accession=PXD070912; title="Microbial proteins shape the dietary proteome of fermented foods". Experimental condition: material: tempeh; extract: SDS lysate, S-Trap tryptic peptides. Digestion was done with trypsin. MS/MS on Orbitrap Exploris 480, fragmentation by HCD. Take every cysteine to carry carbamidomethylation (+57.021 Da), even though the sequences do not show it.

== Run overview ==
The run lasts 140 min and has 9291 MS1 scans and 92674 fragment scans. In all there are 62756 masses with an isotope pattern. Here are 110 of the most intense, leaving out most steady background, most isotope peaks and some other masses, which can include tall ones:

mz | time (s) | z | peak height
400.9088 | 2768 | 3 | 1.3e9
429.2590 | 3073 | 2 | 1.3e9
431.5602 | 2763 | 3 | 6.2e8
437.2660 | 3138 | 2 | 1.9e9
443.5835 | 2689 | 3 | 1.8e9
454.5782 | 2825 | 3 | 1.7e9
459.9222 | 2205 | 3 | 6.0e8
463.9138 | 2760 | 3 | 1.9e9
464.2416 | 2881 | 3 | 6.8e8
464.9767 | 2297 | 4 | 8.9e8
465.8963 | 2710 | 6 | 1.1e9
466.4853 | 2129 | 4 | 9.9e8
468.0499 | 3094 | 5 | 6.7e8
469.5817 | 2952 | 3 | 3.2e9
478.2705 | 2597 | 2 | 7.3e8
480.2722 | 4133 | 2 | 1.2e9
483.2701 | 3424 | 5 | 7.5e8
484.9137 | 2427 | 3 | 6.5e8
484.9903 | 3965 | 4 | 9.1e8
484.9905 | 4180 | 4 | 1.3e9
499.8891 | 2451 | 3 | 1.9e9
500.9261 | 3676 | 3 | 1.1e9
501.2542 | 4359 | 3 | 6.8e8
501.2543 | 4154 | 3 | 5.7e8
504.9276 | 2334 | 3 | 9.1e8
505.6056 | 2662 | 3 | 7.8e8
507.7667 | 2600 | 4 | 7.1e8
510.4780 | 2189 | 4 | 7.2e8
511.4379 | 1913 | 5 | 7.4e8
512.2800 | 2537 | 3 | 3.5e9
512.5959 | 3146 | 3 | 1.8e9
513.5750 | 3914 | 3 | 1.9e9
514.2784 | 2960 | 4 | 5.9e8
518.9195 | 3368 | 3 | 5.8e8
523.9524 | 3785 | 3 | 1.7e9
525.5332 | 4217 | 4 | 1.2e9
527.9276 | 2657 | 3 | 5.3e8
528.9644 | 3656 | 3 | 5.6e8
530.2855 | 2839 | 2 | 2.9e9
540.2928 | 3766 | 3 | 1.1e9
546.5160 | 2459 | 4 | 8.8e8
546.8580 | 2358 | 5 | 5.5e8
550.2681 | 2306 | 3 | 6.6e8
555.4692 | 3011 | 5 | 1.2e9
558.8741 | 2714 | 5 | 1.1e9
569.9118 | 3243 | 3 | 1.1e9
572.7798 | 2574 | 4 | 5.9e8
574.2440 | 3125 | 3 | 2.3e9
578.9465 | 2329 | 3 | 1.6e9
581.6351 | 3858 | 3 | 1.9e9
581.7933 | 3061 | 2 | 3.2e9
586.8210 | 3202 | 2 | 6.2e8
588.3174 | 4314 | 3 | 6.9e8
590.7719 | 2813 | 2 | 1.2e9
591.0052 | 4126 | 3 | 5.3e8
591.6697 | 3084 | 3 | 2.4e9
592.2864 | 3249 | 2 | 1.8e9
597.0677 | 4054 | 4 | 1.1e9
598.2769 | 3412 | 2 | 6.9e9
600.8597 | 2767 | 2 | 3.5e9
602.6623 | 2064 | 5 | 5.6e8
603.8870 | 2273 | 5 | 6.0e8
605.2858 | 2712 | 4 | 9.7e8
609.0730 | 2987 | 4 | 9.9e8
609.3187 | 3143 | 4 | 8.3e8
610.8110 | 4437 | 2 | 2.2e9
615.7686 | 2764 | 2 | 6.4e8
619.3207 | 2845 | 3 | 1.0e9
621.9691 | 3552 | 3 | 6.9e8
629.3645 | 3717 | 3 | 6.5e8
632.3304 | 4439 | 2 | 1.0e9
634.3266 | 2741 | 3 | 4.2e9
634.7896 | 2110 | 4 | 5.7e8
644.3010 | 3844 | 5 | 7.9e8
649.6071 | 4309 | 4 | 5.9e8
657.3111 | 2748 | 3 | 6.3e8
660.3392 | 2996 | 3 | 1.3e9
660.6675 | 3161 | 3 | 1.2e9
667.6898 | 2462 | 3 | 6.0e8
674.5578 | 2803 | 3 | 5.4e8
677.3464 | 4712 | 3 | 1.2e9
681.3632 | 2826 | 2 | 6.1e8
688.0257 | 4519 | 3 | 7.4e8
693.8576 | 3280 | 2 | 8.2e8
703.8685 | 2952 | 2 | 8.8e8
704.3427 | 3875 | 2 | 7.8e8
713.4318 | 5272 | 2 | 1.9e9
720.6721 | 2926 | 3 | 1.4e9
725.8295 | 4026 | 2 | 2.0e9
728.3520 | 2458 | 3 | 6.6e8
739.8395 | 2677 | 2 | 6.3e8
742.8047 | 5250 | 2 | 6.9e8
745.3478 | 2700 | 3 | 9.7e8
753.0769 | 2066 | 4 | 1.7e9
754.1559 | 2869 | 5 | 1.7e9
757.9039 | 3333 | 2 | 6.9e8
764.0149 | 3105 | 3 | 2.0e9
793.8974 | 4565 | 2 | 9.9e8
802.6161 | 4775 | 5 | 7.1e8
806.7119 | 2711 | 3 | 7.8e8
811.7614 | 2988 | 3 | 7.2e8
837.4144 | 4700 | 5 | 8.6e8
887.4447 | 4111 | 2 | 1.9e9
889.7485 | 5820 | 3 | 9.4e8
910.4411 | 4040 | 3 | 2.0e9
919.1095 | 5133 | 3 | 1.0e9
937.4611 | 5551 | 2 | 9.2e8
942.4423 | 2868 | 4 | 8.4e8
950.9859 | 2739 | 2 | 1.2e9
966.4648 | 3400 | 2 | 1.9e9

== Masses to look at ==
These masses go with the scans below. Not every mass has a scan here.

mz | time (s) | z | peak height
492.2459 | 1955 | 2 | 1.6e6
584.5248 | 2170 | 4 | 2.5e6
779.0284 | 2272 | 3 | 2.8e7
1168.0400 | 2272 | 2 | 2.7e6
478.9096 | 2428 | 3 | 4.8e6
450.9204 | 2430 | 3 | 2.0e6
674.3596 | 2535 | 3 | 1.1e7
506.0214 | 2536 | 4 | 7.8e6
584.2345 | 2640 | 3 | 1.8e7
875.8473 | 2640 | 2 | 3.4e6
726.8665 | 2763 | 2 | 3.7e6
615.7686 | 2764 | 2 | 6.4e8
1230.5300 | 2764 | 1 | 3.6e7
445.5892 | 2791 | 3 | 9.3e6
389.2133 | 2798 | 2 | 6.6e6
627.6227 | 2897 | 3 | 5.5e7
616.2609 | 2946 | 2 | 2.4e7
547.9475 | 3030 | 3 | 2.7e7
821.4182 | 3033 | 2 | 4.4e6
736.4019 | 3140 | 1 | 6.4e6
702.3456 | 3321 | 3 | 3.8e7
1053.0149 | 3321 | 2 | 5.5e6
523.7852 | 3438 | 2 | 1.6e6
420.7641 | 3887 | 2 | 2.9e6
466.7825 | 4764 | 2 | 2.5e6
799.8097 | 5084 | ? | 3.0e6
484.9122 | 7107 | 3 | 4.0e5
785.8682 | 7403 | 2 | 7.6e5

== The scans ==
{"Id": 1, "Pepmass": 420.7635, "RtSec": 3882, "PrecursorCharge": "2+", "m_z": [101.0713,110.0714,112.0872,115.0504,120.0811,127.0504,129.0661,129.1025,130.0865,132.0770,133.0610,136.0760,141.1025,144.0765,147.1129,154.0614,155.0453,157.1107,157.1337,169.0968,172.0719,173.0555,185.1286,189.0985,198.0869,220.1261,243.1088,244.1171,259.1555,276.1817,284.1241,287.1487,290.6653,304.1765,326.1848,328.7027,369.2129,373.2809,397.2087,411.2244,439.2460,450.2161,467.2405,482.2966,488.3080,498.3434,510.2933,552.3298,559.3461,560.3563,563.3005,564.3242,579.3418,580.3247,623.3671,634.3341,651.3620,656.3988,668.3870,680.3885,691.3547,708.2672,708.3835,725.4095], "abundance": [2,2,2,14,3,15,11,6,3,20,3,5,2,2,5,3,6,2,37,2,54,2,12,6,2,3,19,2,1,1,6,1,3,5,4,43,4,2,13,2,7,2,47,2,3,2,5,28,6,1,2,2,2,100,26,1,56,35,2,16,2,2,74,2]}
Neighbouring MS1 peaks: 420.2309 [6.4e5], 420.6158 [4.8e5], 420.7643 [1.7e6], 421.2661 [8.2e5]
Assignment: ALPADLIK
Confidence: secure, 98%
Also possible: -
Assignments: y_1 at 147.1129 | y_3 at 373.2809 | y_4 at 488.3080 | y_5 at 559.3461 | y_6 at 656.3988 | y_6²⁺ at 328.7027 | b_2 at 185.1286 | y_1-H2O at 129.1025 | y_1-NH3 at 130.0865 | a_2 at 157.1337

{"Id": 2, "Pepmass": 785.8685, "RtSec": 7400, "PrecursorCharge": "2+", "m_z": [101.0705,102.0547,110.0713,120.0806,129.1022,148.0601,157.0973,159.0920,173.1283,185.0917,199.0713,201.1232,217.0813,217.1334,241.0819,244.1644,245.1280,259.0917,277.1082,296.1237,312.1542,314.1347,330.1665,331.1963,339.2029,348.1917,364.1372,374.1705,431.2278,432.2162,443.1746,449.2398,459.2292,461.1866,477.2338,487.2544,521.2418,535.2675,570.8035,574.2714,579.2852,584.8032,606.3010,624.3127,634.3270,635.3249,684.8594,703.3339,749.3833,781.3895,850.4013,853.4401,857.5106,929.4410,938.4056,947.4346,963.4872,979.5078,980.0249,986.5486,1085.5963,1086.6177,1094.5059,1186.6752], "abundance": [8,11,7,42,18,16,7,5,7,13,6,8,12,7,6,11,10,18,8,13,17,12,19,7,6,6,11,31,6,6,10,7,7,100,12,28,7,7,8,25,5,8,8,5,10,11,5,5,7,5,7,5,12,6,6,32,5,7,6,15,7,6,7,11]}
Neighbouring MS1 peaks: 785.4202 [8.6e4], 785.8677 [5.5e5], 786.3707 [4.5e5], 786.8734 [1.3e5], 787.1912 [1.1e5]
Assignment: ESLFFPFELPSEE
Confidence: secure, 99%
Also possible: -
Assignments: y_1 at 148.0601 | y_3 at 364.1372 | y_4 at 461.1866 | y_5 at 574.2714 | y_8 at 947.4346 | y_9 at 1094.5059 | b_2 at 217.0813 | b_3 at 330.1665 | b_4 at 477.2338 | y_2-H2O at 259.0917 | y_4-H2O at 443.1746 | b_2-H2O at 199.0713 | b_3-H2O at 312.1542 | b_4-H2O at 459.2292 | b_7-H2O at 850.4013 | a_1 at 102.0547 | a_4 at 449.2398 | int PS-CO at 157.0973 | int SL-CO at 173.1283 | int PS at 185.0917 | int SL at 201.1232 | int FP-CO at 217.1334 | int FP at 245.1280 | int PSE-H2O at 296.1237 | int PSE at 314.1347 | int SLF at 348.1917 | int PFE at 374.1705 | int PFEL at 487.2544 | int FPFE at 521.2418 | immonium F at 120.0806

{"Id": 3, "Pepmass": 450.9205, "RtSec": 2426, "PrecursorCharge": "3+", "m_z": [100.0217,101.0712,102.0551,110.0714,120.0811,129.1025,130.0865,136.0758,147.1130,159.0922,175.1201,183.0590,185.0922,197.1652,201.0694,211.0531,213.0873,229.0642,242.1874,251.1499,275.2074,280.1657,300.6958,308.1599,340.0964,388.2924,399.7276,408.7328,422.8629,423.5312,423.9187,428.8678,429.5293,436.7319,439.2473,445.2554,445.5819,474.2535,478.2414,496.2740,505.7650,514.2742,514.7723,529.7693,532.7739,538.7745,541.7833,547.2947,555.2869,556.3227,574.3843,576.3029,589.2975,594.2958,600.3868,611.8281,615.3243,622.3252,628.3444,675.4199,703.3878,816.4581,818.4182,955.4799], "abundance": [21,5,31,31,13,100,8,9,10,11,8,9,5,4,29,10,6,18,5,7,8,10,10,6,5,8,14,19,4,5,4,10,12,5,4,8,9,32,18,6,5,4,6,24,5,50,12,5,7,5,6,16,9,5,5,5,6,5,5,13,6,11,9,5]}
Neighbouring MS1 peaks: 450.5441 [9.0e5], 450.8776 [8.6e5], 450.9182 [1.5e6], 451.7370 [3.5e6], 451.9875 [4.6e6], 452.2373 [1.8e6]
Assignment: KIGM[Oxidation]TETWLKK
Confidence: secure, 99%
Also possible: -
Assignments: y_1 at 147.1130 | y_2 at 275.2074 | y_3 at 388.2924 | y_5 at 675.4199 | y_9²⁺ at 555.2869 | y_10²⁺ at 611.8281 | b_2 at 242.1874 | b_5 at 547.2947 | b_9²⁺ at 538.7745 | y_1-H2O at 129.1025 | y_1-NH3 at 130.0865 | b_9-H2O²⁺ at 529.7693 | immonium E at 102.0551 | immonium W at 159.0922

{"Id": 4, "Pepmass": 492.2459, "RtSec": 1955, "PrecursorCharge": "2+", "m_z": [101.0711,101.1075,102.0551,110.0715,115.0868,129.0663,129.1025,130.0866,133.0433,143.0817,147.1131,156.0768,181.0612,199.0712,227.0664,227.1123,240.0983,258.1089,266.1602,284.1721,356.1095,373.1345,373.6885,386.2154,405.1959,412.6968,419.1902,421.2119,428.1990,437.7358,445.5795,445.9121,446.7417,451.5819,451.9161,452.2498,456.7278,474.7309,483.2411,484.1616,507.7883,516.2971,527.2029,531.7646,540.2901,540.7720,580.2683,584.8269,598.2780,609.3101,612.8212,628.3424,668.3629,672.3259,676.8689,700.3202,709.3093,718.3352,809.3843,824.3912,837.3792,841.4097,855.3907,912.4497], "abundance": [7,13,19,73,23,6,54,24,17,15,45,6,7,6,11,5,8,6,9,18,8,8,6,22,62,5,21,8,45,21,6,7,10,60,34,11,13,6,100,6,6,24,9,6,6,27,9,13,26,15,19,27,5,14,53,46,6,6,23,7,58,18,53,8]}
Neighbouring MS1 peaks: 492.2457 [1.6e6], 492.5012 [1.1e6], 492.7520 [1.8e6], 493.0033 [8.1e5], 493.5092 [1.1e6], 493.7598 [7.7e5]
Assignment: AASRPGCHK
Confidence: secure, 99%
Also possible: -
Assignments: y_1 at 147.1131 | y_2 at 284.1721 | y_5 at 598.2780 | y_7 at 841.4097 | y_7²⁺ at 421.2119 | y_8 at 912.4497 | y_8²⁺ at 456.7278 | b_2 at 143.0817 | b_4 at 386.2154 | b_6 at 540.2901 | b_7 at 700.3202 | b_8 at 837.3792 | b_8²⁺ at 419.1902 | y_1-H2O at 129.1025 | y_1-NH3 at 130.0866 | y_2-H2O at 266.1602 | y_7-NH3 at 824.3912 | y_7-NH3²⁺ at 412.6968 | a_2 at 115.0868 | a_7 at 672.3259 | a_8 at 809.3843 | p-H2O²⁺ at 483.2411 | immonium K at 101.1075 | immonium H at 110.0715 | immonium C(cam) at 133.0433

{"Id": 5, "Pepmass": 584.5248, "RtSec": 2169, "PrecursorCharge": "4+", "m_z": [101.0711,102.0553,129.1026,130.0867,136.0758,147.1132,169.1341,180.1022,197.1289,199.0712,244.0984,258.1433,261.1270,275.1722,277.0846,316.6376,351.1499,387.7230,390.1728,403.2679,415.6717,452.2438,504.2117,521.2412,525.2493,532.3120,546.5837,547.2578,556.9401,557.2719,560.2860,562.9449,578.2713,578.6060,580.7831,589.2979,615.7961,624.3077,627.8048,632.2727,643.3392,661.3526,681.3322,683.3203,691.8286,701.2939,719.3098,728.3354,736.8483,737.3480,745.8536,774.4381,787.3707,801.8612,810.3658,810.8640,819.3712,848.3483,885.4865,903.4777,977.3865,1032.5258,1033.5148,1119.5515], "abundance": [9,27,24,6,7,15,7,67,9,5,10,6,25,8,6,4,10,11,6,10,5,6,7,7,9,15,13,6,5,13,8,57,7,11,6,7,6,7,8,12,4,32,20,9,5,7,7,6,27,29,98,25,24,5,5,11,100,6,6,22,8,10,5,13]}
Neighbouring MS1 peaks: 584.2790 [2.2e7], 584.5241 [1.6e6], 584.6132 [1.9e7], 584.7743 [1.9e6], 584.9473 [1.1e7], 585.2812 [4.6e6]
Assignment: TKDYASDTAQTSKDYAGDAAQK
Confidence: uncertain, 60%
Also possible: -
Assignments: y_1 at 147.1132 | y_2 at 275.1722 | y_6 at 589.2979 | y_12²⁺ at 627.8048 | y_13²⁺ at 691.8286 | y_1-H2O at 129.1026 | y_1-NH3 at 130.0867 | y_2-NH3 at 258.1433 | y_10-NH3²⁺ at 525.2493 | y_13-NH3²⁺ at 683.3203 | immonium Q at 101.0711 | immonium Y at 136.0758
Further peaks fit a co-eluting peptide: IM[Oxidation]ENQSEELEEKQK (3+), giving b_2 at 261.1270 | b_3 at 390.1728 | y_3 at 403.2679 | b_4 at 504.2117 | y_4 at 532.3120 | b_5 at 632.2727 | y_5 at 661.3526 | b_6 at 719.3098 | y_6 at 774.4381 | b_7 at 848.3483 | y_7 at 903.4777 | b_8 at 977.3865 | y_8 at 1032.5258 | y_9 at 1119.5515

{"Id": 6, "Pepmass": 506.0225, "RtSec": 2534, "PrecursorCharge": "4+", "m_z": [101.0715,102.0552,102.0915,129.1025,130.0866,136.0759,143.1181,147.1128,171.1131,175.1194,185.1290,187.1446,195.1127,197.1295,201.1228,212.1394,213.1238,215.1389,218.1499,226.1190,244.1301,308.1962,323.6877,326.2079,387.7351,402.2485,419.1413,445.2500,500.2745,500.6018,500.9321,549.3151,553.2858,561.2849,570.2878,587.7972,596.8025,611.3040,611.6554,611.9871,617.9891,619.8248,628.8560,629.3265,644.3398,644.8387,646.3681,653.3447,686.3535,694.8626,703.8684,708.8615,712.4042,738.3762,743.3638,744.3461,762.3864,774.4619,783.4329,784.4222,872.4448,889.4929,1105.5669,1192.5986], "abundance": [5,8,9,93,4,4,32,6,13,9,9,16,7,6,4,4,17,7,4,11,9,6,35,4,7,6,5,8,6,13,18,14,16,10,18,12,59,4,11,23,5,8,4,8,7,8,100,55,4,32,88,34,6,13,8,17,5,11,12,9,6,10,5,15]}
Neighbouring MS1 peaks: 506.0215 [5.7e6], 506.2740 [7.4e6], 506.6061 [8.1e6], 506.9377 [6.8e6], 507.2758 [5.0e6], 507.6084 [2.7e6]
Assignment: AVQAKDVAVESGKSAAGYAAK
Confidence: probable, 90%
Also possible: -
Assignments: y_1 at 147.1128 | y_2 at 218.1499 | y_8 at 738.3762 | y_12²⁺ at 570.2878 | y_13²⁺ at 619.8248 | y_16²⁺ at 762.3864 | b_2 at 171.1131 | b_7 at 712.4042 | b_8 at 783.4329 | y_1-H2O at 129.1025 | y_1-NH3 at 130.0866 | y_2-NH3 at 201.1228 | y_12-H2O²⁺ at 561.2849 | y_13-NH3²⁺ at 611.3040 | a_2 at 143.1181 | immonium Q at 101.0715 | immonium E at 102.0552 | immonium Y at 136.0759

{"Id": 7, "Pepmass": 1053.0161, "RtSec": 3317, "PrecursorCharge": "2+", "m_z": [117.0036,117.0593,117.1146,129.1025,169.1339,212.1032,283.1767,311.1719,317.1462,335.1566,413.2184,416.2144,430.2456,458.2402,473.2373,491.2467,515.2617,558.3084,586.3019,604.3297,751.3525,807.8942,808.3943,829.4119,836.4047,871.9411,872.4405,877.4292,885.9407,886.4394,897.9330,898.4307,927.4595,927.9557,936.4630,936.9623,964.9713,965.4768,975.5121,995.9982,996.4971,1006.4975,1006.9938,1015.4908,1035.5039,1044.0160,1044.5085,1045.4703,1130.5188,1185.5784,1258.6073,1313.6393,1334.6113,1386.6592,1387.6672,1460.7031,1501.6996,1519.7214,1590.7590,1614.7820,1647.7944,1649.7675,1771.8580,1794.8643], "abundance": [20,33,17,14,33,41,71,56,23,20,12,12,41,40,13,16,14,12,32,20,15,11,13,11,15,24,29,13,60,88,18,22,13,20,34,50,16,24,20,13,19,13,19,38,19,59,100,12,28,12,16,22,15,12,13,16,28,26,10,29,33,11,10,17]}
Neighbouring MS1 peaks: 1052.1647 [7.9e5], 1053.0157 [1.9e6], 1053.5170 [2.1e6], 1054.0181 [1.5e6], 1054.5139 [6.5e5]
Assignment: GGPVFGAGKDEDKQDLGVTGTG
Confidence: secure, 99%
Also possible: -
Assignments: y_4 at 335.1566 | y_6 at 491.2467 | y_7 at 604.3297 | y_10 at 975.5121 | y_13 at 1334.6113 | y_15 at 1519.7214 | y_16 at 1590.7590 | y_17 at 1647.7944 | y_18 at 1794.8643 | y_18²⁺ at 897.9330 | y_20²⁺ at 995.9982 | b_3 at 212.1032 | b_4 at 311.1719 | b_5 at 458.2402 | b_6 at 515.2617 | b_7 at 586.3019 | b_10 at 886.4394 | b_11 at 1015.4908 | b_12 at 1130.5188 | b_13 at 1258.6073 | b_14 at 1386.6592 | b_15 at 1501.6996 | b_15²⁺ at 751.3525 | b_16 at 1614.7820 | b_16²⁺ at 807.8942 | b_17²⁺ at 836.4047 | b_18²⁺ at 885.9407 | b_19²⁺ at 936.4630 | b_20²⁺ at 964.9713 | y_4-H2O at 317.1462 | y_5-H2O at 416.2144 | y_6-H2O at 473.2373 | y_9-H2O at 829.4119 | b_18-NH3²⁺ at 877.4292 | b_19-H2O²⁺ at 927.4595 | b_19-NH3²⁺ at 927.9557 | b_21-H2O²⁺ at 1006.4975 | b_21-NH3²⁺ at 1006.9938 | a_4 at 283.1767 | a_5 at 430.2456 | a_7 at 558.3084 | p-H2O²⁺ at 1044.0160 | p-NH3²⁺ at 1044.5085 | b_16²⁺ iso1 at 808.3943 | y_18²⁺ iso1 at 898.4307 | b_19²⁺ iso1 at 936.9623 | b_20²⁺ iso1 at 965.4768 | y_20²⁺ iso1 at 996.4971 | b_14 iso1 at 1387.6672

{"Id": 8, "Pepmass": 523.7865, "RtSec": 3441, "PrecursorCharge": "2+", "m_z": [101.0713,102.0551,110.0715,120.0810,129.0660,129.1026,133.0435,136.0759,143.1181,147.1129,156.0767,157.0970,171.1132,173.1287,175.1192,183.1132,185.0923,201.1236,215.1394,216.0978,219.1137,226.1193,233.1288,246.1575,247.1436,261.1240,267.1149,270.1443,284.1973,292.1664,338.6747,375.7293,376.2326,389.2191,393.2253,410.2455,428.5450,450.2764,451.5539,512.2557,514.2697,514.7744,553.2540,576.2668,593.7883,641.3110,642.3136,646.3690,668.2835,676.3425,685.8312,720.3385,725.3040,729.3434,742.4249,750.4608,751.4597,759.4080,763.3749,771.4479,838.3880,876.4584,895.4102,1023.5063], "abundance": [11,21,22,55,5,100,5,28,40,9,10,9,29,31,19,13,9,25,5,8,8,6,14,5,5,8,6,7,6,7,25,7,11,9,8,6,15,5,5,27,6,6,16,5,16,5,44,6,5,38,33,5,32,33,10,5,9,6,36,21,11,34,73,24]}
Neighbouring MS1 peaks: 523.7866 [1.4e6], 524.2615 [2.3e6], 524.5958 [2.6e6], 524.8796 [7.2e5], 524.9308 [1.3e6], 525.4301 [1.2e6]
Assignment: AVLSPEQFR
Confidence: favoured, 65%
Also possible: -
Assignments: y_1 at 175.1192 | y_5 at 676.3425 | y_5²⁺ at 338.6747 | y_6 at 763.3749 | y_7 at 876.4584 | b_2 at 171.1132 | b_3 at 284.1973 | b_5-H2O at 450.2764 | a_2 at 143.1181 | immonium Q at 101.0713 | immonium E at 102.0551 | immonium F at 120.0810

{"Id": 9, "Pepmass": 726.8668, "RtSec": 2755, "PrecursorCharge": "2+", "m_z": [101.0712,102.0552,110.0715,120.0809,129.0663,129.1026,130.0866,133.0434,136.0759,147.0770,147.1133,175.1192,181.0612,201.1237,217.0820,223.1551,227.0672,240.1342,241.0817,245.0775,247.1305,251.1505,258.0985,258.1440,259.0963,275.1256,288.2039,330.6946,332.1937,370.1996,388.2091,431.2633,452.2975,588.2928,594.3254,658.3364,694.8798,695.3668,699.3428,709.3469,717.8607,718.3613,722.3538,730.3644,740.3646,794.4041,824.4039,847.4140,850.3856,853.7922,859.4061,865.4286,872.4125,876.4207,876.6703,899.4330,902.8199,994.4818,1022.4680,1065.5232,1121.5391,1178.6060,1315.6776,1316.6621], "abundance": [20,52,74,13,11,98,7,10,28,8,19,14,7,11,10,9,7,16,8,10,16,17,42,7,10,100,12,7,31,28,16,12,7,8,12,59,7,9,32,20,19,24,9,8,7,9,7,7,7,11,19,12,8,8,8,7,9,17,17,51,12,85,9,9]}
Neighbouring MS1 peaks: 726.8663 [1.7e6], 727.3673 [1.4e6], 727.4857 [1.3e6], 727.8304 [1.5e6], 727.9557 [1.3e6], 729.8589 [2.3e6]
Assignment: HHLAEAAEYVGQK
Confidence: secure, 99%
Also possible: -
Assignments: y_1 at 147.1133 | y_3 at 332.1937 | y_4 at 431.2633 | y_5 at 594.3254 | y_7 at 794.4041 | y_9 at 994.4818 | y_10 at 1065.5232 | y_11 at 1178.6060 | y_12 at 1315.6776 | y_12²⁺ at 658.3364 | b_2 at 275.1256 | b_3 at 388.2091 | b_5 at 588.2928 | b_7 at 730.3644 | b_8 at 859.4061 | b_9 at 1022.4680 | b_10 at 1121.5391 | y_1-H2O at 129.1026 | y_1-NH3 at 130.0866 | y_2-NH3 at 258.1440 | b_3-H2O at 370.1996 | a_2 at 247.1305 | p-H2O²⁺ at 717.8607 | int HL-CO at 223.1551 | int HL at 251.1505 | immonium Q at 101.0712 | immonium E at 102.0552 | immonium H at 110.0715 | immonium Y at 136.0759 | p-H2O²⁺ iso1 at 718.3613

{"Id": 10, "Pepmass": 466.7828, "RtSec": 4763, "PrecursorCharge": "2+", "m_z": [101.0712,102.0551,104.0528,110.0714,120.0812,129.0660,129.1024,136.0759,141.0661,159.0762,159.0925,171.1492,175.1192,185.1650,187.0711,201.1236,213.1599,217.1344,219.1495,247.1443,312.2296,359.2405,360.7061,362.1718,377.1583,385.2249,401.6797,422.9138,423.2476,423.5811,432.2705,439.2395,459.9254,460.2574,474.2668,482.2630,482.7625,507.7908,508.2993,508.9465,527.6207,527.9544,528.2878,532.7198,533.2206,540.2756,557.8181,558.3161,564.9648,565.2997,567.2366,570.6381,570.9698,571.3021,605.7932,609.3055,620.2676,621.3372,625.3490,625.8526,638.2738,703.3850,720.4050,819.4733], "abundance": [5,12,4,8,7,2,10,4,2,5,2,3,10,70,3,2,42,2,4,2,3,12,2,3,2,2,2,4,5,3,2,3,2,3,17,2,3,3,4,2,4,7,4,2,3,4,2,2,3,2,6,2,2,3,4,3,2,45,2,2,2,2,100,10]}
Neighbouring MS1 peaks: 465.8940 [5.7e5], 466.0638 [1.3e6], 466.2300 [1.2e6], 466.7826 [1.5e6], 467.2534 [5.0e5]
Assignment: LVVFDLAR
Confidence: secure, 99%
Also possible: -
Assignments: y_1 at 175.1192 | y_3 at 359.2405 | y_4 at 474.2668 | y_5 at 621.3372 | y_6 at 720.4050 | y_6²⁺ at 360.7061 | y_7 at 819.4733 | b_2 at 213.1599 | b_3 at 312.2296 | y_6-NH3 at 703.3850 | a_2 at 185.1650 | int VF-CO at 219.1495 | int VF at 247.1443 | int VFD at 362.1718 | immonium F at 120.0812

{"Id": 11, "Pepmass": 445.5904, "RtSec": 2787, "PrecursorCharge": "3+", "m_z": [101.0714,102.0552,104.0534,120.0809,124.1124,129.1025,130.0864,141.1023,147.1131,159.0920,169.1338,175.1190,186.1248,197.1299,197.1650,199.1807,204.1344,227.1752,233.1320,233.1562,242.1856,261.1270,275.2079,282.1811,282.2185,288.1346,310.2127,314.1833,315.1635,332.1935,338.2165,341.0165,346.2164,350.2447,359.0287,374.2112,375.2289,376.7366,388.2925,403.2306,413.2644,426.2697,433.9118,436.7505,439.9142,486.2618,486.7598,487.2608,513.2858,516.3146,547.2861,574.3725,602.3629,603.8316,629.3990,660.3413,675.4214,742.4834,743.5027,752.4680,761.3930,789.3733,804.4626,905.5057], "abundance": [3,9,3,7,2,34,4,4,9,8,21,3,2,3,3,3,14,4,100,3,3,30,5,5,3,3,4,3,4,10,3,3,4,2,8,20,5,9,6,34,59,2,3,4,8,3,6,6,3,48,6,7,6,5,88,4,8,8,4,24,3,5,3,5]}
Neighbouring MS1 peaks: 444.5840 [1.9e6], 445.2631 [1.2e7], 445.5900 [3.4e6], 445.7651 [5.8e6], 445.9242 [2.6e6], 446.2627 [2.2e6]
Relative to scan 3, the neutral mass is about 15.99 Da lighter. The peaks in common include that scan's b_2, y_1, y_2, y_3 and y_5. Shifted by that mass, divided by the ion's charge: that scan's y_9²⁺ to 547.2861, y_10²⁺ to 603.8316.
Assignment: KIGMTETWLKK
Confidence: probable, 90%
Also possible: -
Assignments: y_1 at 147.1131 | y_2 at 275.2079 | y_3 at 388.2925 | y_4 at 574.3725 | y_5 at 675.4214 | y_5²⁺ at 338.2165 | y_6 at 804.4626 | y_7 at 905.5057 | y_9²⁺ at 547.2861 | y_10²⁺ at 603.8316 | b_2 at 242.1856 | b_6 at 660.3413 | b_7 at 761.3930 | y_1-H2O at 129.1025 | y_1-NH3 at 130.0864 | b_3-NH3 at 282.1811 | b_3-H2O²⁺ at 141.1023 | b_5-H2O at 513.2858 | p-NH3³⁺ at 439.9142 | immonium E at 102.0552 | immonium M at 104.0534 | immonium W at 159.0920

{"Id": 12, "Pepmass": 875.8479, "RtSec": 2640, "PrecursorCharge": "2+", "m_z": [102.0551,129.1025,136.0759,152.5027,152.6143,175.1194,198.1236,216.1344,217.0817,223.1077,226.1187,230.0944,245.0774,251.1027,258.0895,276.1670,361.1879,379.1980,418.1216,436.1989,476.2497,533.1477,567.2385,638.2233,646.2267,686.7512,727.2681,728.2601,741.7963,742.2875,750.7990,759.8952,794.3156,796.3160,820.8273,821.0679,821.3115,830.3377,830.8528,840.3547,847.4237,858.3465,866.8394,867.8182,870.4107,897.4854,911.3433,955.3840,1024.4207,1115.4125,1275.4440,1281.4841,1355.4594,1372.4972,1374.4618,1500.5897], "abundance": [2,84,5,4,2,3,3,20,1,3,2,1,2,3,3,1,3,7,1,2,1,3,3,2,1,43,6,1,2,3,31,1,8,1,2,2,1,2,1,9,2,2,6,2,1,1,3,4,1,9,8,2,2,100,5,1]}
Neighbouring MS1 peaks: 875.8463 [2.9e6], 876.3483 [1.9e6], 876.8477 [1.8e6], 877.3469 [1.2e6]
Assignment: YSKPCCDLCMCTR
Confidence: secure, 99%
Also possible: -
Assignments: y_1 at 175.1194 | y_2 at 276.1670 | y_3 at 436.1989 | y_4 at 567.2385 | y_5 at 727.2681 | y_6 at 840.3547 | y_7 at 955.3840 | y_8 at 1115.4125 | y_9 at 1275.4440 | y_9²⁺ at 638.2233 | y_10 at 1372.4972 | y_10²⁺ at 686.7512 | y_11 at 1500.5897 | y_11²⁺ at 750.7990 | y_12²⁺ at 794.3156 | b_2 at 251.1027 | b_3 at 379.1980 | b_4 at 476.2497 | b_6 at 796.3160 | b_7 at 911.3433 | b_8 at 1024.4207 | y_10-NH3 at 1355.4594 | y_11-H2O²⁺ at 741.7963 | y_11-NH3²⁺ at 742.2875 | b_3-H2O at 361.1879 | a_2 at 223.1077 | p-H2O²⁺ at 866.8394 | int SK-H2O at 198.1236 | int SK at 216.1344 | int PC-CO at 230.0944 | int PC at 258.0895 | int PCC at 418.1216 | int PCCD at 533.1477 | immonium Y at 136.0759

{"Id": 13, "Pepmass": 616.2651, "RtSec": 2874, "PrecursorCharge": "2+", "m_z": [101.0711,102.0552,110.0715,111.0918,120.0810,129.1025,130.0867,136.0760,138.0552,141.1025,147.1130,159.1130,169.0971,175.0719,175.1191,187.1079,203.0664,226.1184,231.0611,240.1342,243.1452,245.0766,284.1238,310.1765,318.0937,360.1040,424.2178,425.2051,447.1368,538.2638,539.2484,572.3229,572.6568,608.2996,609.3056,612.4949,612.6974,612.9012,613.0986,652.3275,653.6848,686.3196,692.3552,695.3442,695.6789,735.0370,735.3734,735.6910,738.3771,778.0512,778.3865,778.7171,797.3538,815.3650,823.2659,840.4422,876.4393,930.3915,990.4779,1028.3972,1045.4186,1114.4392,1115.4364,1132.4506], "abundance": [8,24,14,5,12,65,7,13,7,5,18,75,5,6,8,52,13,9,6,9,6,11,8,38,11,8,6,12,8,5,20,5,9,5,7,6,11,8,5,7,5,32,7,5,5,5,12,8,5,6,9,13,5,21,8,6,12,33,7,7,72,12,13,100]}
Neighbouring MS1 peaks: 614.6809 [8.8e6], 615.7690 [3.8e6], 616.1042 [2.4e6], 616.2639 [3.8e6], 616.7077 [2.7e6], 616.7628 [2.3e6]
Assignment: VSDDEFNN[Deamidated]YK
Confidence: probable, 95%
Also possible: -
Assignments: y_1 at 147.1130 | y_2 at 310.1765 | y_3 at 425.2051 | y_4 at 539.2484 | y_5 at 686.3196 | y_6 at 815.3650 | y_7 at 930.3915 | y_8 at 1045.4186 | y_9 at 1132.4506 | b_2 at 187.1079 | y_1-H2O at 129.1025 | y_1-NH3 at 130.0867 | y_6-H2O at 797.3538 | y_8-NH3 at 1028.3972 | y_9-H2O at 1114.4392 | y_9-NH3 at 1115.4364 | b_2-H2O at 169.0971 | b_3-H2O at 284.1238 | a_2 at 159.1130 | int SD-CO at 175.0719 | int SD at 203.0664 | int DD at 231.0611 | int DE at 245.0766 | int SDD at 318.0937 | int DDE at 360.1040 | int SDDE at 447.1368 | immonium E at 102.0552 | immonium F at 120.0810 | immonium Y at 136.0760

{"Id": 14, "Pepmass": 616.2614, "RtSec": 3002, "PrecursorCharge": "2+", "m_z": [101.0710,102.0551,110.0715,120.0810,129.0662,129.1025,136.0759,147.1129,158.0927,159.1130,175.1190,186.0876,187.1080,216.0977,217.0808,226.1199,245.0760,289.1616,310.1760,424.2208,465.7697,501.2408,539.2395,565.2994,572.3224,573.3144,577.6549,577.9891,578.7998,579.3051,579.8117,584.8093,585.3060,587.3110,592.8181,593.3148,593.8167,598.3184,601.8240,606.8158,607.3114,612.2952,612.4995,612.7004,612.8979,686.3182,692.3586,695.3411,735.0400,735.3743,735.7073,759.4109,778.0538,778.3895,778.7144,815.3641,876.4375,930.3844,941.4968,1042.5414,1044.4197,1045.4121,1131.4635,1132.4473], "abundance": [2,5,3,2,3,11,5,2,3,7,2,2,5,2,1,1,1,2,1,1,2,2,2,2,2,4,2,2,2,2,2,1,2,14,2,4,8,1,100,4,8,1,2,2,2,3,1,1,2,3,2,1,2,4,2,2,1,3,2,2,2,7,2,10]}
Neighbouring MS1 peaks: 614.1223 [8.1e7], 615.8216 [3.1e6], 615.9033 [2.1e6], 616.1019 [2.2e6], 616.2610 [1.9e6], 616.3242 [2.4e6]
The same precursor as scan 13, but 2 min later. A modification may sit on another residue here, which would move the fragments between the two sites. Shared peaks include scan 13's y_1, y_2, y_4, y_5, y_6, y_7, y_8 and y_9.
Assignment: VSDDEFN[Deamidated]NYK
Confidence: probable, 95%
Also possible: -
Assignments: y_1 at 147.1129 | y_2 at 310.1760 | y_3 at 424.2208 | y_4 at 539.2395 | y_5 at 686.3182 | y_6 at 815.3641 | y_7 at 930.3844 | y_8 at 1045.4121 | y_9 at 1132.4473 | b_2 at 187.1080 | y_1-H2O at 129.1025 | a_2 at 159.1130 | immonium E at 102.0551 | immonium F at 120.0810 | immonium Y at 136.0759

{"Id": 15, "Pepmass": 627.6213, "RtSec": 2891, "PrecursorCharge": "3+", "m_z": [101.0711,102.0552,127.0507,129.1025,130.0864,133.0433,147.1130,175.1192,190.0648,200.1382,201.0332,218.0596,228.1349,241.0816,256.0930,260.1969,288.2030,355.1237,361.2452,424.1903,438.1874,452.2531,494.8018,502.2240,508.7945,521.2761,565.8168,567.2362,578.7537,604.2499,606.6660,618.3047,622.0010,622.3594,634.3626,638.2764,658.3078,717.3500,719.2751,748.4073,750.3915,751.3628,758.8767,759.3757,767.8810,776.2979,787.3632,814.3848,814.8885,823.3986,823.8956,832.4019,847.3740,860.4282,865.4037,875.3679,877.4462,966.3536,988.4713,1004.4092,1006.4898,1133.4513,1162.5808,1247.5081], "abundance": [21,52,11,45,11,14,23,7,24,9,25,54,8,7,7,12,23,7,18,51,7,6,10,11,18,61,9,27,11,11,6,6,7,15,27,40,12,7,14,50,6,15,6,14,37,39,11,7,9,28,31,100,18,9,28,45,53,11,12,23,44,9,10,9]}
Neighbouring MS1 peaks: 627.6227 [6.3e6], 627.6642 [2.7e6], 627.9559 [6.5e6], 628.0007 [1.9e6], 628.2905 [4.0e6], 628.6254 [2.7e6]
Assignment: no peptide assigned

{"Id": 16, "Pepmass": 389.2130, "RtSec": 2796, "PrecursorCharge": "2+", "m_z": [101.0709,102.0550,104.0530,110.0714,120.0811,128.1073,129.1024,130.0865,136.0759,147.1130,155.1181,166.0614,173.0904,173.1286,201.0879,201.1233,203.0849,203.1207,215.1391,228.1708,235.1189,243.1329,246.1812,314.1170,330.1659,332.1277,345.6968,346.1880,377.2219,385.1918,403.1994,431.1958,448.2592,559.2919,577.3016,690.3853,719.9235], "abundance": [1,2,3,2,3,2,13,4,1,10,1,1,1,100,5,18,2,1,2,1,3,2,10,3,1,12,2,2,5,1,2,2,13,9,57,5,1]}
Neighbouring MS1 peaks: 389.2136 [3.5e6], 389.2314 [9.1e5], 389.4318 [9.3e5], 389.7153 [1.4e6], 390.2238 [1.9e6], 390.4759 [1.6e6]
Assignment: SLEAMVK
Confidence: secure, 99%
Also possible: -
Assignments: y_1 at 147.1130 | y_2 at 246.1812 | y_3 at 377.2219 | y_4 at 448.2592 | y_5 at 577.3016 | y_6 at 690.3853 | y_6²⁺ at 345.6968 | b_2 at 201.1233 | b_3 at 330.1659 | y_1-H2O at 129.1024 | y_1-NH3 at 130.0865 | y_2-H2O at 228.1708 | y_5-H2O at 559.2919 | a_2 at 173.1286 | int EA-CO at 173.0904 | int EA at 201.0879 | int AM at 203.0849 | int LE-CO at 215.1391 | int LE at 243.1329 | int EAM-H2O at 314.1170 | int EAM at 332.1277 | int EAMV at 431.1958 | immonium E at 102.0550 | immonium M at 104.0530

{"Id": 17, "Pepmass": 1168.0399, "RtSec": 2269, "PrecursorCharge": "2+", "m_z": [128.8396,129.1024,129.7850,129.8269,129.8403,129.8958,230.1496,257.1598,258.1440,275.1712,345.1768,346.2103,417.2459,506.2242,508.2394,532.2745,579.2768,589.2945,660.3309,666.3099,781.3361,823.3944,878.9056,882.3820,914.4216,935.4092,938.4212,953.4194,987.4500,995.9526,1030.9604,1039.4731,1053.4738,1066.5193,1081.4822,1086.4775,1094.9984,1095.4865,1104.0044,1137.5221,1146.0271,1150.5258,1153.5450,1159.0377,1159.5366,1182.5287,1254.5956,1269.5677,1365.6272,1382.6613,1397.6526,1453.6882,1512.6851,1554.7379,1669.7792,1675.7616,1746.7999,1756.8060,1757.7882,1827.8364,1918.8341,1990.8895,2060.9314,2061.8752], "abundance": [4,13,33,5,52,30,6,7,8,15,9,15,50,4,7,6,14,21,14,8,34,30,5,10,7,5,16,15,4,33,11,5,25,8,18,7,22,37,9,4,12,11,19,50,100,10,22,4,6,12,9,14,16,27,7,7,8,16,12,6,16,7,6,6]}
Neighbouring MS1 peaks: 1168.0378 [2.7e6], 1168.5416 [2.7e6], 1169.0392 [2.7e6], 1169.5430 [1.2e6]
Assignment: TKDYASDTAQTSKDYAGDAAQK
Confidence: secure, 99%
Also possible: -
Assignments: y_2 at 275.1712 | y_3 at 346.2103 | y_4 at 417.2459 | y_5 at 532.2745 | y_6 at 589.2945 | y_7 at 660.3309 | y_8 at 823.3944 | y_9 at 938.4212 | y_10 at 1066.5193 | y_11 at 1153.5450 | y_12 at 1254.5956 | y_13 at 1382.6613 | y_14 at 1453.6882 | y_15 at 1554.7379 | y_16 at 1669.7792 | y_17 at 1756.8060 | y_17²⁺ at 878.9056 | y_18 at 1827.8364 | y_18²⁺ at 914.4216 | y_19 at 1990.8895 | y_19²⁺ at 995.9526 | y_20²⁺ at 1053.4738 | b_2 at 230.1496 | b_3 at 345.1768 | b_4 at 508.2394 | b_5 at 579.2768 | b_6 at 666.3099 | b_7 at 781.3361 | b_8 at 882.3820 | b_9 at 953.4194 | b_10 at 1081.4822 | b_11 at 1182.5287 | b_12 at 1269.5677 | b_13 at 1397.6526 | b_14 at 1512.6851 | b_15 at 1675.7616 | b_16 at 1746.7999 | b_18 at 1918.8341 | b_20 at 2060.9314 | b_20²⁺ at 1030.9604 | b_21²⁺ at 1094.9984 | y_1-H2O at 129.1024 | y_2-H2O at 257.1598 | y_2-NH3 at 258.1440 | y_13-NH3 at 1365.6272 | y_19-NH3²⁺ at 987.4500 | b_9-H2O at 935.4092 | b_21-NH3²⁺ at 1086.4775 | p-H2O²⁺ at 1159.0377 | p-NH3²⁺ at 1159.5366

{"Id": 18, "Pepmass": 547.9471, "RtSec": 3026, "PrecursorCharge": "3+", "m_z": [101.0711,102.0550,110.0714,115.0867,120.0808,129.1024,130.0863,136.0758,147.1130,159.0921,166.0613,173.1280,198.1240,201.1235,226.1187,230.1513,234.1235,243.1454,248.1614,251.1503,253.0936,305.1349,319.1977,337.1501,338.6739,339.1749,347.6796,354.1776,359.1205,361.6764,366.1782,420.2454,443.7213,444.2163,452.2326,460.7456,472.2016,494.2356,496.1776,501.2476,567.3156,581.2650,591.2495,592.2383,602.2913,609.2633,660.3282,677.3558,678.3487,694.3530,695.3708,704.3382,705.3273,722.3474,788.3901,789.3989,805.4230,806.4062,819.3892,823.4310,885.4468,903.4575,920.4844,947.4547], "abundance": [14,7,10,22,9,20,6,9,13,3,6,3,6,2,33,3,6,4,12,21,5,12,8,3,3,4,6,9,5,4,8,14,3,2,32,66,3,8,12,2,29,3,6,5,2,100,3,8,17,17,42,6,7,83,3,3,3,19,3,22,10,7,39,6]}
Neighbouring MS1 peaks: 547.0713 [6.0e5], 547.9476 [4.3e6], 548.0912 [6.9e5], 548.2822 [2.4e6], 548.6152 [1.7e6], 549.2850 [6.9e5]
Assignment: IHDQDLPQQFTATK
Confidence: secure, 99%
Also possible: -
Assignments: y_1 at 147.1130 | y_2 at 248.1614 | y_3 at 319.1977 | y_4 at 420.2454 | y_5 at 567.3156 | y_6 at 695.3708 | y_7 at 823.4310 | y_8 at 920.4844 | y_8²⁺ at 460.7456 | b_2 at 251.1503 | b_3 at 366.1782 | b_4 at 494.2356 | b_5 at 609.2633 | b_5²⁺ at 305.1349 | b_6 at 722.3474 | b_6²⁺ at 361.6764 | b_8 at 947.4547 | y_1-H2O at 129.1024 | y_1-NH3 at 130.0863 | y_2-H2O at 230.1513 | y_6-H2O at 677.3558 | y_6-NH3 at 678.3487 | y_7-H2O at 805.4230 | y_7-NH3 at 806.4062 | y_8-NH3 at 903.4575 | y_8-NH3²⁺ at 452.2326 | b_5-H2O at 591.2495 | b_5-NH3 at 592.2383 | b_6-H2O at 704.3382 | b_6-NH3 at 705.3273 | a_5 at 581.2650 | a_6 at 694.3530 | int PQ-CO at 198.1240 | int PQ at 226.1187 | int HD at 253.0936 | int PQQ at 354.1776 | int DQD at 359.1205 | int DQDL at 472.2016 | int HDQD at 496.1776 | int PQQF at 501.2476 | int PQQFT at 602.2913 | immonium Q at 101.0711 | immonium H at 110.0714 | immonium F at 120.0808

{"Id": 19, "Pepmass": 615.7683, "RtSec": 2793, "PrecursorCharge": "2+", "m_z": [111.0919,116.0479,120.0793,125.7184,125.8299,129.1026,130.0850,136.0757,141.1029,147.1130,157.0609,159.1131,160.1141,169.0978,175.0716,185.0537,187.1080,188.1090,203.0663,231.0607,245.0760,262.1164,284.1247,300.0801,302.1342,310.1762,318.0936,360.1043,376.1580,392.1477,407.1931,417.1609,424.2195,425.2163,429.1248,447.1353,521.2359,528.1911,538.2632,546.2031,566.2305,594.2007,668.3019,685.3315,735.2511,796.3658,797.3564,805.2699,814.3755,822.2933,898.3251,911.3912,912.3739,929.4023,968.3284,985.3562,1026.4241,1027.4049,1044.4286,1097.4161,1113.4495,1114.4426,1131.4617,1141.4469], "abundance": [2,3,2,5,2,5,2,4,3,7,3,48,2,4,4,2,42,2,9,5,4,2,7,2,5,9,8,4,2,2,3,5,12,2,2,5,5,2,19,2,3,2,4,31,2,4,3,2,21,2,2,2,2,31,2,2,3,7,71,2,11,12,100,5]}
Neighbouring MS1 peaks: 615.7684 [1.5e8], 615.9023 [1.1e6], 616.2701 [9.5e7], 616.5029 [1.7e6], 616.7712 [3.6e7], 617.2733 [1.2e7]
Relative to scan 14, this peptide measures about 0.99 Da lighter. The peaks in common include scan 14's b_2, y_1, y_2 and y_3. Shifted by that mass: scan 14's y_4 to 538.2632, y_5 to 685.3315, y_6 to 814.3755, y_7 to 929.4023, y_8 to 1044.4286.
Assignment: VSDDEFNNYK
Confidence: secure, 99%
Also possible: -
Assignments: y_1 at 147.1130 | y_2 at 310.1762 | y_3 at 424.2195 | y_4 at 538.2632 | y_5 at 685.3315 | y_6 at 814.3755 | y_7 at 929.4023 | y_8 at 1044.4286 | y_9 at 1131.4617 | y_9²⁺ at 566.2305 | b_2 at 187.1080 | b_3 at 302.1342 | b_4 at 417.1609 | b_5 at 546.2031 | y_1-H2O at 129.1026 | y_1-NH3 at 130.0850 | y_3-NH3 at 407.1931 | y_4-NH3 at 521.2359 | y_5-NH3 at 668.3019 | y_6-H2O at 796.3658 | y_7-H2O at 911.3912 | y_7-NH3 at 912.3739 | y_8-H2O at 1026.4241 | y_8-NH3 at 1027.4049 | y_9-H2O at 1113.4495 | y_9-NH3 at 1114.4426 | b_2-H2O at 169.0978 | b_3-H2O at 284.1247 | b_5-H2O at 528.1911 | a_2 at 159.1131 | int SD-CO at 175.0716 | int SD at 203.0663 | int DD at 231.0607 | int DE at 245.0760 | int SDD at 318.0936 | int DDE at 360.1043 | int DEF at 392.1477 | int SDDE at 447.1353 | immonium F at 120.0793 | immonium Y at 136.0757 | a_2 iso1 at 160.1141 | b_2 iso1 at 188.1090

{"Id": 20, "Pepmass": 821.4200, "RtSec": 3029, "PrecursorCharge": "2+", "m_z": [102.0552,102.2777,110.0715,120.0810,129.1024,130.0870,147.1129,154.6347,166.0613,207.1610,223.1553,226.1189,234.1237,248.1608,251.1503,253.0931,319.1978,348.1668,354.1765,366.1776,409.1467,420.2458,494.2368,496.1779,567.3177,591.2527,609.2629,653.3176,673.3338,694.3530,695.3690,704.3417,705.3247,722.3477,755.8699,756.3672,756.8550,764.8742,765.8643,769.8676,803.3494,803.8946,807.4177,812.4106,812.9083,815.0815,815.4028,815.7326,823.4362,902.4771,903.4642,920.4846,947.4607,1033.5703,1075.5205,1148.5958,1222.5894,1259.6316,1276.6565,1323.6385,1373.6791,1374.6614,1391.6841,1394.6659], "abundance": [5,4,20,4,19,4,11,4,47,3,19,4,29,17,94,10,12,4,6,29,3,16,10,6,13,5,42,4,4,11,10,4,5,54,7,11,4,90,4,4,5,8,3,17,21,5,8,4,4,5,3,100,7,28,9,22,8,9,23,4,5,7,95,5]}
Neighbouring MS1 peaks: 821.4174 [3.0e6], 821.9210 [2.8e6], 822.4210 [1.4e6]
The same neutral mass as scan 18, at another charge and at about the same time. Shared peaks include that scan's y_1, y_2, y_3, y_4, y_5, y_6, y_7 and y_8.
Assignment: IHDQDLPQQFTATK
Confidence: secure, 99%
Also possible: -
Assignments: y_1 at 147.1129 | y_2 at 248.1608 | y_3 at 319.1978 | y_4 at 420.2458 | y_5 at 567.3177 | y_6 at 695.3690 | y_7 at 823.4362 | y_8 at 920.4846 | y_9 at 1033.5703 | y_10 at 1148.5958 | y_11 at 1276.6565 | y_12 at 1391.6841 | y_13²⁺ at 764.8742 | b_2 at 251.1503 | b_3 at 366.1776 | b_4 at 494.2368 | b_5 at 609.2629 | b_6 at 722.3477 | b_8 at 947.4607 | b_9 at 1075.5205 | b_10 at 1222.5894 | b_11 at 1323.6385 | b_12 at 1394.6659 | y_1-H2O at 129.1024 | y_1-NH3 at 130.0870 | y_8-H2O at 902.4771 | y_8-NH3 at 903.4642 | y_11-NH3 at 1259.6316 | y_12-H2O at 1373.6791 | y_12-NH3 at 1374.6614 | y_13-H2O²⁺ at 755.8699 | y_13-NH3²⁺ at 756.3672 | b_3-H2O at 348.1668 | b_5-H2O at 591.2527 | b_6-H2O at 704.3417 | b_6-NH3 at 705.3247 | b_11-H2O²⁺ at 653.3176 | a_2 at 223.1553 | a_6 at 694.3530 | p-H2O²⁺ at 812.4106 | p-NH3²⁺ at 812.9083 | int PQ at 226.1189 | int HD at 253.0931 | int PQQ at 354.1765 | int HDQD at 496.1779 | int PQQFTA at 673.3338 | immonium H at 110.0715 | immonium F at 120.0810

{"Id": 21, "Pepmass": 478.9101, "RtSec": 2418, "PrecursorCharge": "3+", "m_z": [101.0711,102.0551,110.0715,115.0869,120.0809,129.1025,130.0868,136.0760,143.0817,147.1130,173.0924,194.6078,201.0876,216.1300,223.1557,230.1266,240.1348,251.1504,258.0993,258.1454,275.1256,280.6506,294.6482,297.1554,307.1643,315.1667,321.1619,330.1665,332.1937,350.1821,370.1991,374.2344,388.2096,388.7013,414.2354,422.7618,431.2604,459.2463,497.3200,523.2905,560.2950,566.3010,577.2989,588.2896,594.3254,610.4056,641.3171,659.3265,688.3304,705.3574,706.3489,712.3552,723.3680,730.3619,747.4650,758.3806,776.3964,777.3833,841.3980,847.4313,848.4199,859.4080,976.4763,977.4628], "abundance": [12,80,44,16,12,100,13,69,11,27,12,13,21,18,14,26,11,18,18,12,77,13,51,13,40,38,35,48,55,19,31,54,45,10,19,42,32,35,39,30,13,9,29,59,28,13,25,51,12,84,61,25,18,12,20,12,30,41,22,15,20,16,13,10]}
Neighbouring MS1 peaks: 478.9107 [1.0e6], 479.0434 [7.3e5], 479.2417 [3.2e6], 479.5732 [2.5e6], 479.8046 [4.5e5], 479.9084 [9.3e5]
Relative to scan 9, this peptide measures about 18.01 Da lighter. The peaks in common include that scan's b_2, b_3, b_5, b_7, y_1, y_3, y_4 and y_5. Shifted by that mass: scan 9's b_8 to 841.3980, y_7 to 776.3964, y_9 to 976.4763.
Assignment: HHLAEAAE[Dehydrated]YVGQK
Confidence: probable, 90%
Also possible: -
Assignments: y_1 at 147.1130 | y_3 at 332.1937 | y_4 at 431.2604 | y_5 at 594.3254 | y_6 at 705.3574 | y_7 at 776.3964 | y_7²⁺ at 388.7013 | y_8 at 847.4313 | y_9 at 976.4763 | b_2 at 275.1256 | b_3 at 388.2096 | b_3²⁺ at 194.6078 | b_4 at 459.2463 | b_4²⁺ at 230.1266 | b_5 at 588.2896 | b_5²⁺ at 294.6482 | b_6 at 659.3265 | b_6²⁺ at 330.1665 | b_7 at 730.3619 | b_8 at 841.3980 | y_1-H2O at 129.1025 | y_1-NH3 at 130.0868 | y_2-NH3 at 258.1454 | y_3-NH3 at 315.1667 | y_4-NH3 at 414.2354 | y_5-NH3 at 577.2989 | y_6-NH3 at 688.3304 | y_7-H2O at 758.3806 | b_3-H2O at 370.1991 | b_6-H2O at 641.3171 | b_6-H2O²⁺ at 321.1619 | b_7-H2O at 712.3552 | a_5 at 560.2950 | int AA-CO at 115.0869 | int AA at 143.0817 | int AE-CO at 173.0924 | int AE at 201.0876 | int HL-CO at 223.1557 | int HL at 251.1504 | immonium Q at 101.0711 | immonium E at 102.0551 | immonium H at 110.0715 | immonium Y at 136.0760

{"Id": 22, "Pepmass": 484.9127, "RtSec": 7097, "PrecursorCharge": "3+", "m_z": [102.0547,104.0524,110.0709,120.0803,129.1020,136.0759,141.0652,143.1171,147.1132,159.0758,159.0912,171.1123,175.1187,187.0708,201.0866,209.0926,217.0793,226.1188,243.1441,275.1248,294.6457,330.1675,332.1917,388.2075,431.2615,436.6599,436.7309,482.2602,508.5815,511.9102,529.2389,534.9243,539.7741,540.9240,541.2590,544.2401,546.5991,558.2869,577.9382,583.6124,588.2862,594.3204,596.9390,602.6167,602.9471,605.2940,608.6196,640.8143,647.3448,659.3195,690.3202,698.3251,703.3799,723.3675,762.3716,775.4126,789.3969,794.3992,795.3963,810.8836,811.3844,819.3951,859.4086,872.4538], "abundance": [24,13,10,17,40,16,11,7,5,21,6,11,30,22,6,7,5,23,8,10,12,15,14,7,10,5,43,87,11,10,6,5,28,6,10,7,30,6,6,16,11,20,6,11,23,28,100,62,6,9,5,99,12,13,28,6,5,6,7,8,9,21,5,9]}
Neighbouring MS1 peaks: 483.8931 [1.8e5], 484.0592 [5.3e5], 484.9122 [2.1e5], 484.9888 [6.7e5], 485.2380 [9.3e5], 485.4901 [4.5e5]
Same neutral mass as scan 9, in a different charge state, but 72 min later. Shared peaks include that scan's b_3, b_5, b_8, y_1, y_3, y_4, y_5 and y_7.
Assignment: HHLAEAAEYVGQK
Confidence: probable, 90%
Also possible: -
Assignments: y_1 at 147.1132 | y_3 at 332.1917 | y_4 at 431.2615 | y_5 at 594.3204 | y_6 at 723.3675 | y_7 at 794.3992 | b_2 at 275.1248 | b_3 at 388.2075 | b_5 at 588.2862 | b_5²⁺ at 294.6457 | b_6 at 659.3195 | b_6²⁺ at 330.1675 | b_8 at 859.4086 | y_1-H2O at 129.1020 | immonium E at 102.0547 | immonium H at 110.0709 | immonium Y at 136.0759

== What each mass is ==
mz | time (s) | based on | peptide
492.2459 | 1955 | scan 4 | AASRPGCHK
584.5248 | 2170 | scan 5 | TKDYASDTAQTSKDYAGDAAQK (uncertain)
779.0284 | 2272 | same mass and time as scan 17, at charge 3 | TKDYASDTAQTSKDYAGDAAQK
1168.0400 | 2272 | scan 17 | TKDYASDTAQTSKDYAGDAAQK
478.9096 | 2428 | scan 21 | HHLAEAAE[Dehydrated]YVGQK
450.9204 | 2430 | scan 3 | KIGM[Oxidation]TETWLKK
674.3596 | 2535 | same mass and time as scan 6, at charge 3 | AVQAKDVAVESGKSAAGYAAK
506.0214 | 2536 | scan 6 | AVQAKDVAVESGKSAAGYAAK
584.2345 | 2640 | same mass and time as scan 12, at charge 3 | YSKPCCDLCMCTR
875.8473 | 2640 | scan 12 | YSKPCCDLCMCTR
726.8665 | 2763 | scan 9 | HHLAEAAEYVGQK
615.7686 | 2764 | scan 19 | VSDDEFNNYK
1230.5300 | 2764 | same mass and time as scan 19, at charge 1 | VSDDEFNNYK
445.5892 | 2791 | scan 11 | KIGMTETWLKK
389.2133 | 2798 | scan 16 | SLEAMVK
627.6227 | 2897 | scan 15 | unassigned
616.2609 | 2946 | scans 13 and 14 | VSDDEFN[Deamidated]NYK
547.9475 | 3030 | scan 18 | IHDQDLPQQFTATK
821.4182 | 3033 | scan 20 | IHDQDLPQQFTATK
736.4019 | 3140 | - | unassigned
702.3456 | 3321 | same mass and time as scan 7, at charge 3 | GGPVFGAGKDEDKQDLGVTGTG
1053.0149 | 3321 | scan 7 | GGPVFGAGKDEDKQDLGVTGTG
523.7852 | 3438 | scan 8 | AVLSPEQFR (uncertain)
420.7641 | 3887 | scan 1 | ALPADLIK
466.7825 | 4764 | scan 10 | LVVFDLAR
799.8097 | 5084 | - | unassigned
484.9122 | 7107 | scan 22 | HHLAEAAEYVGQK
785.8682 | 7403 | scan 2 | ESLFFPFELPSEE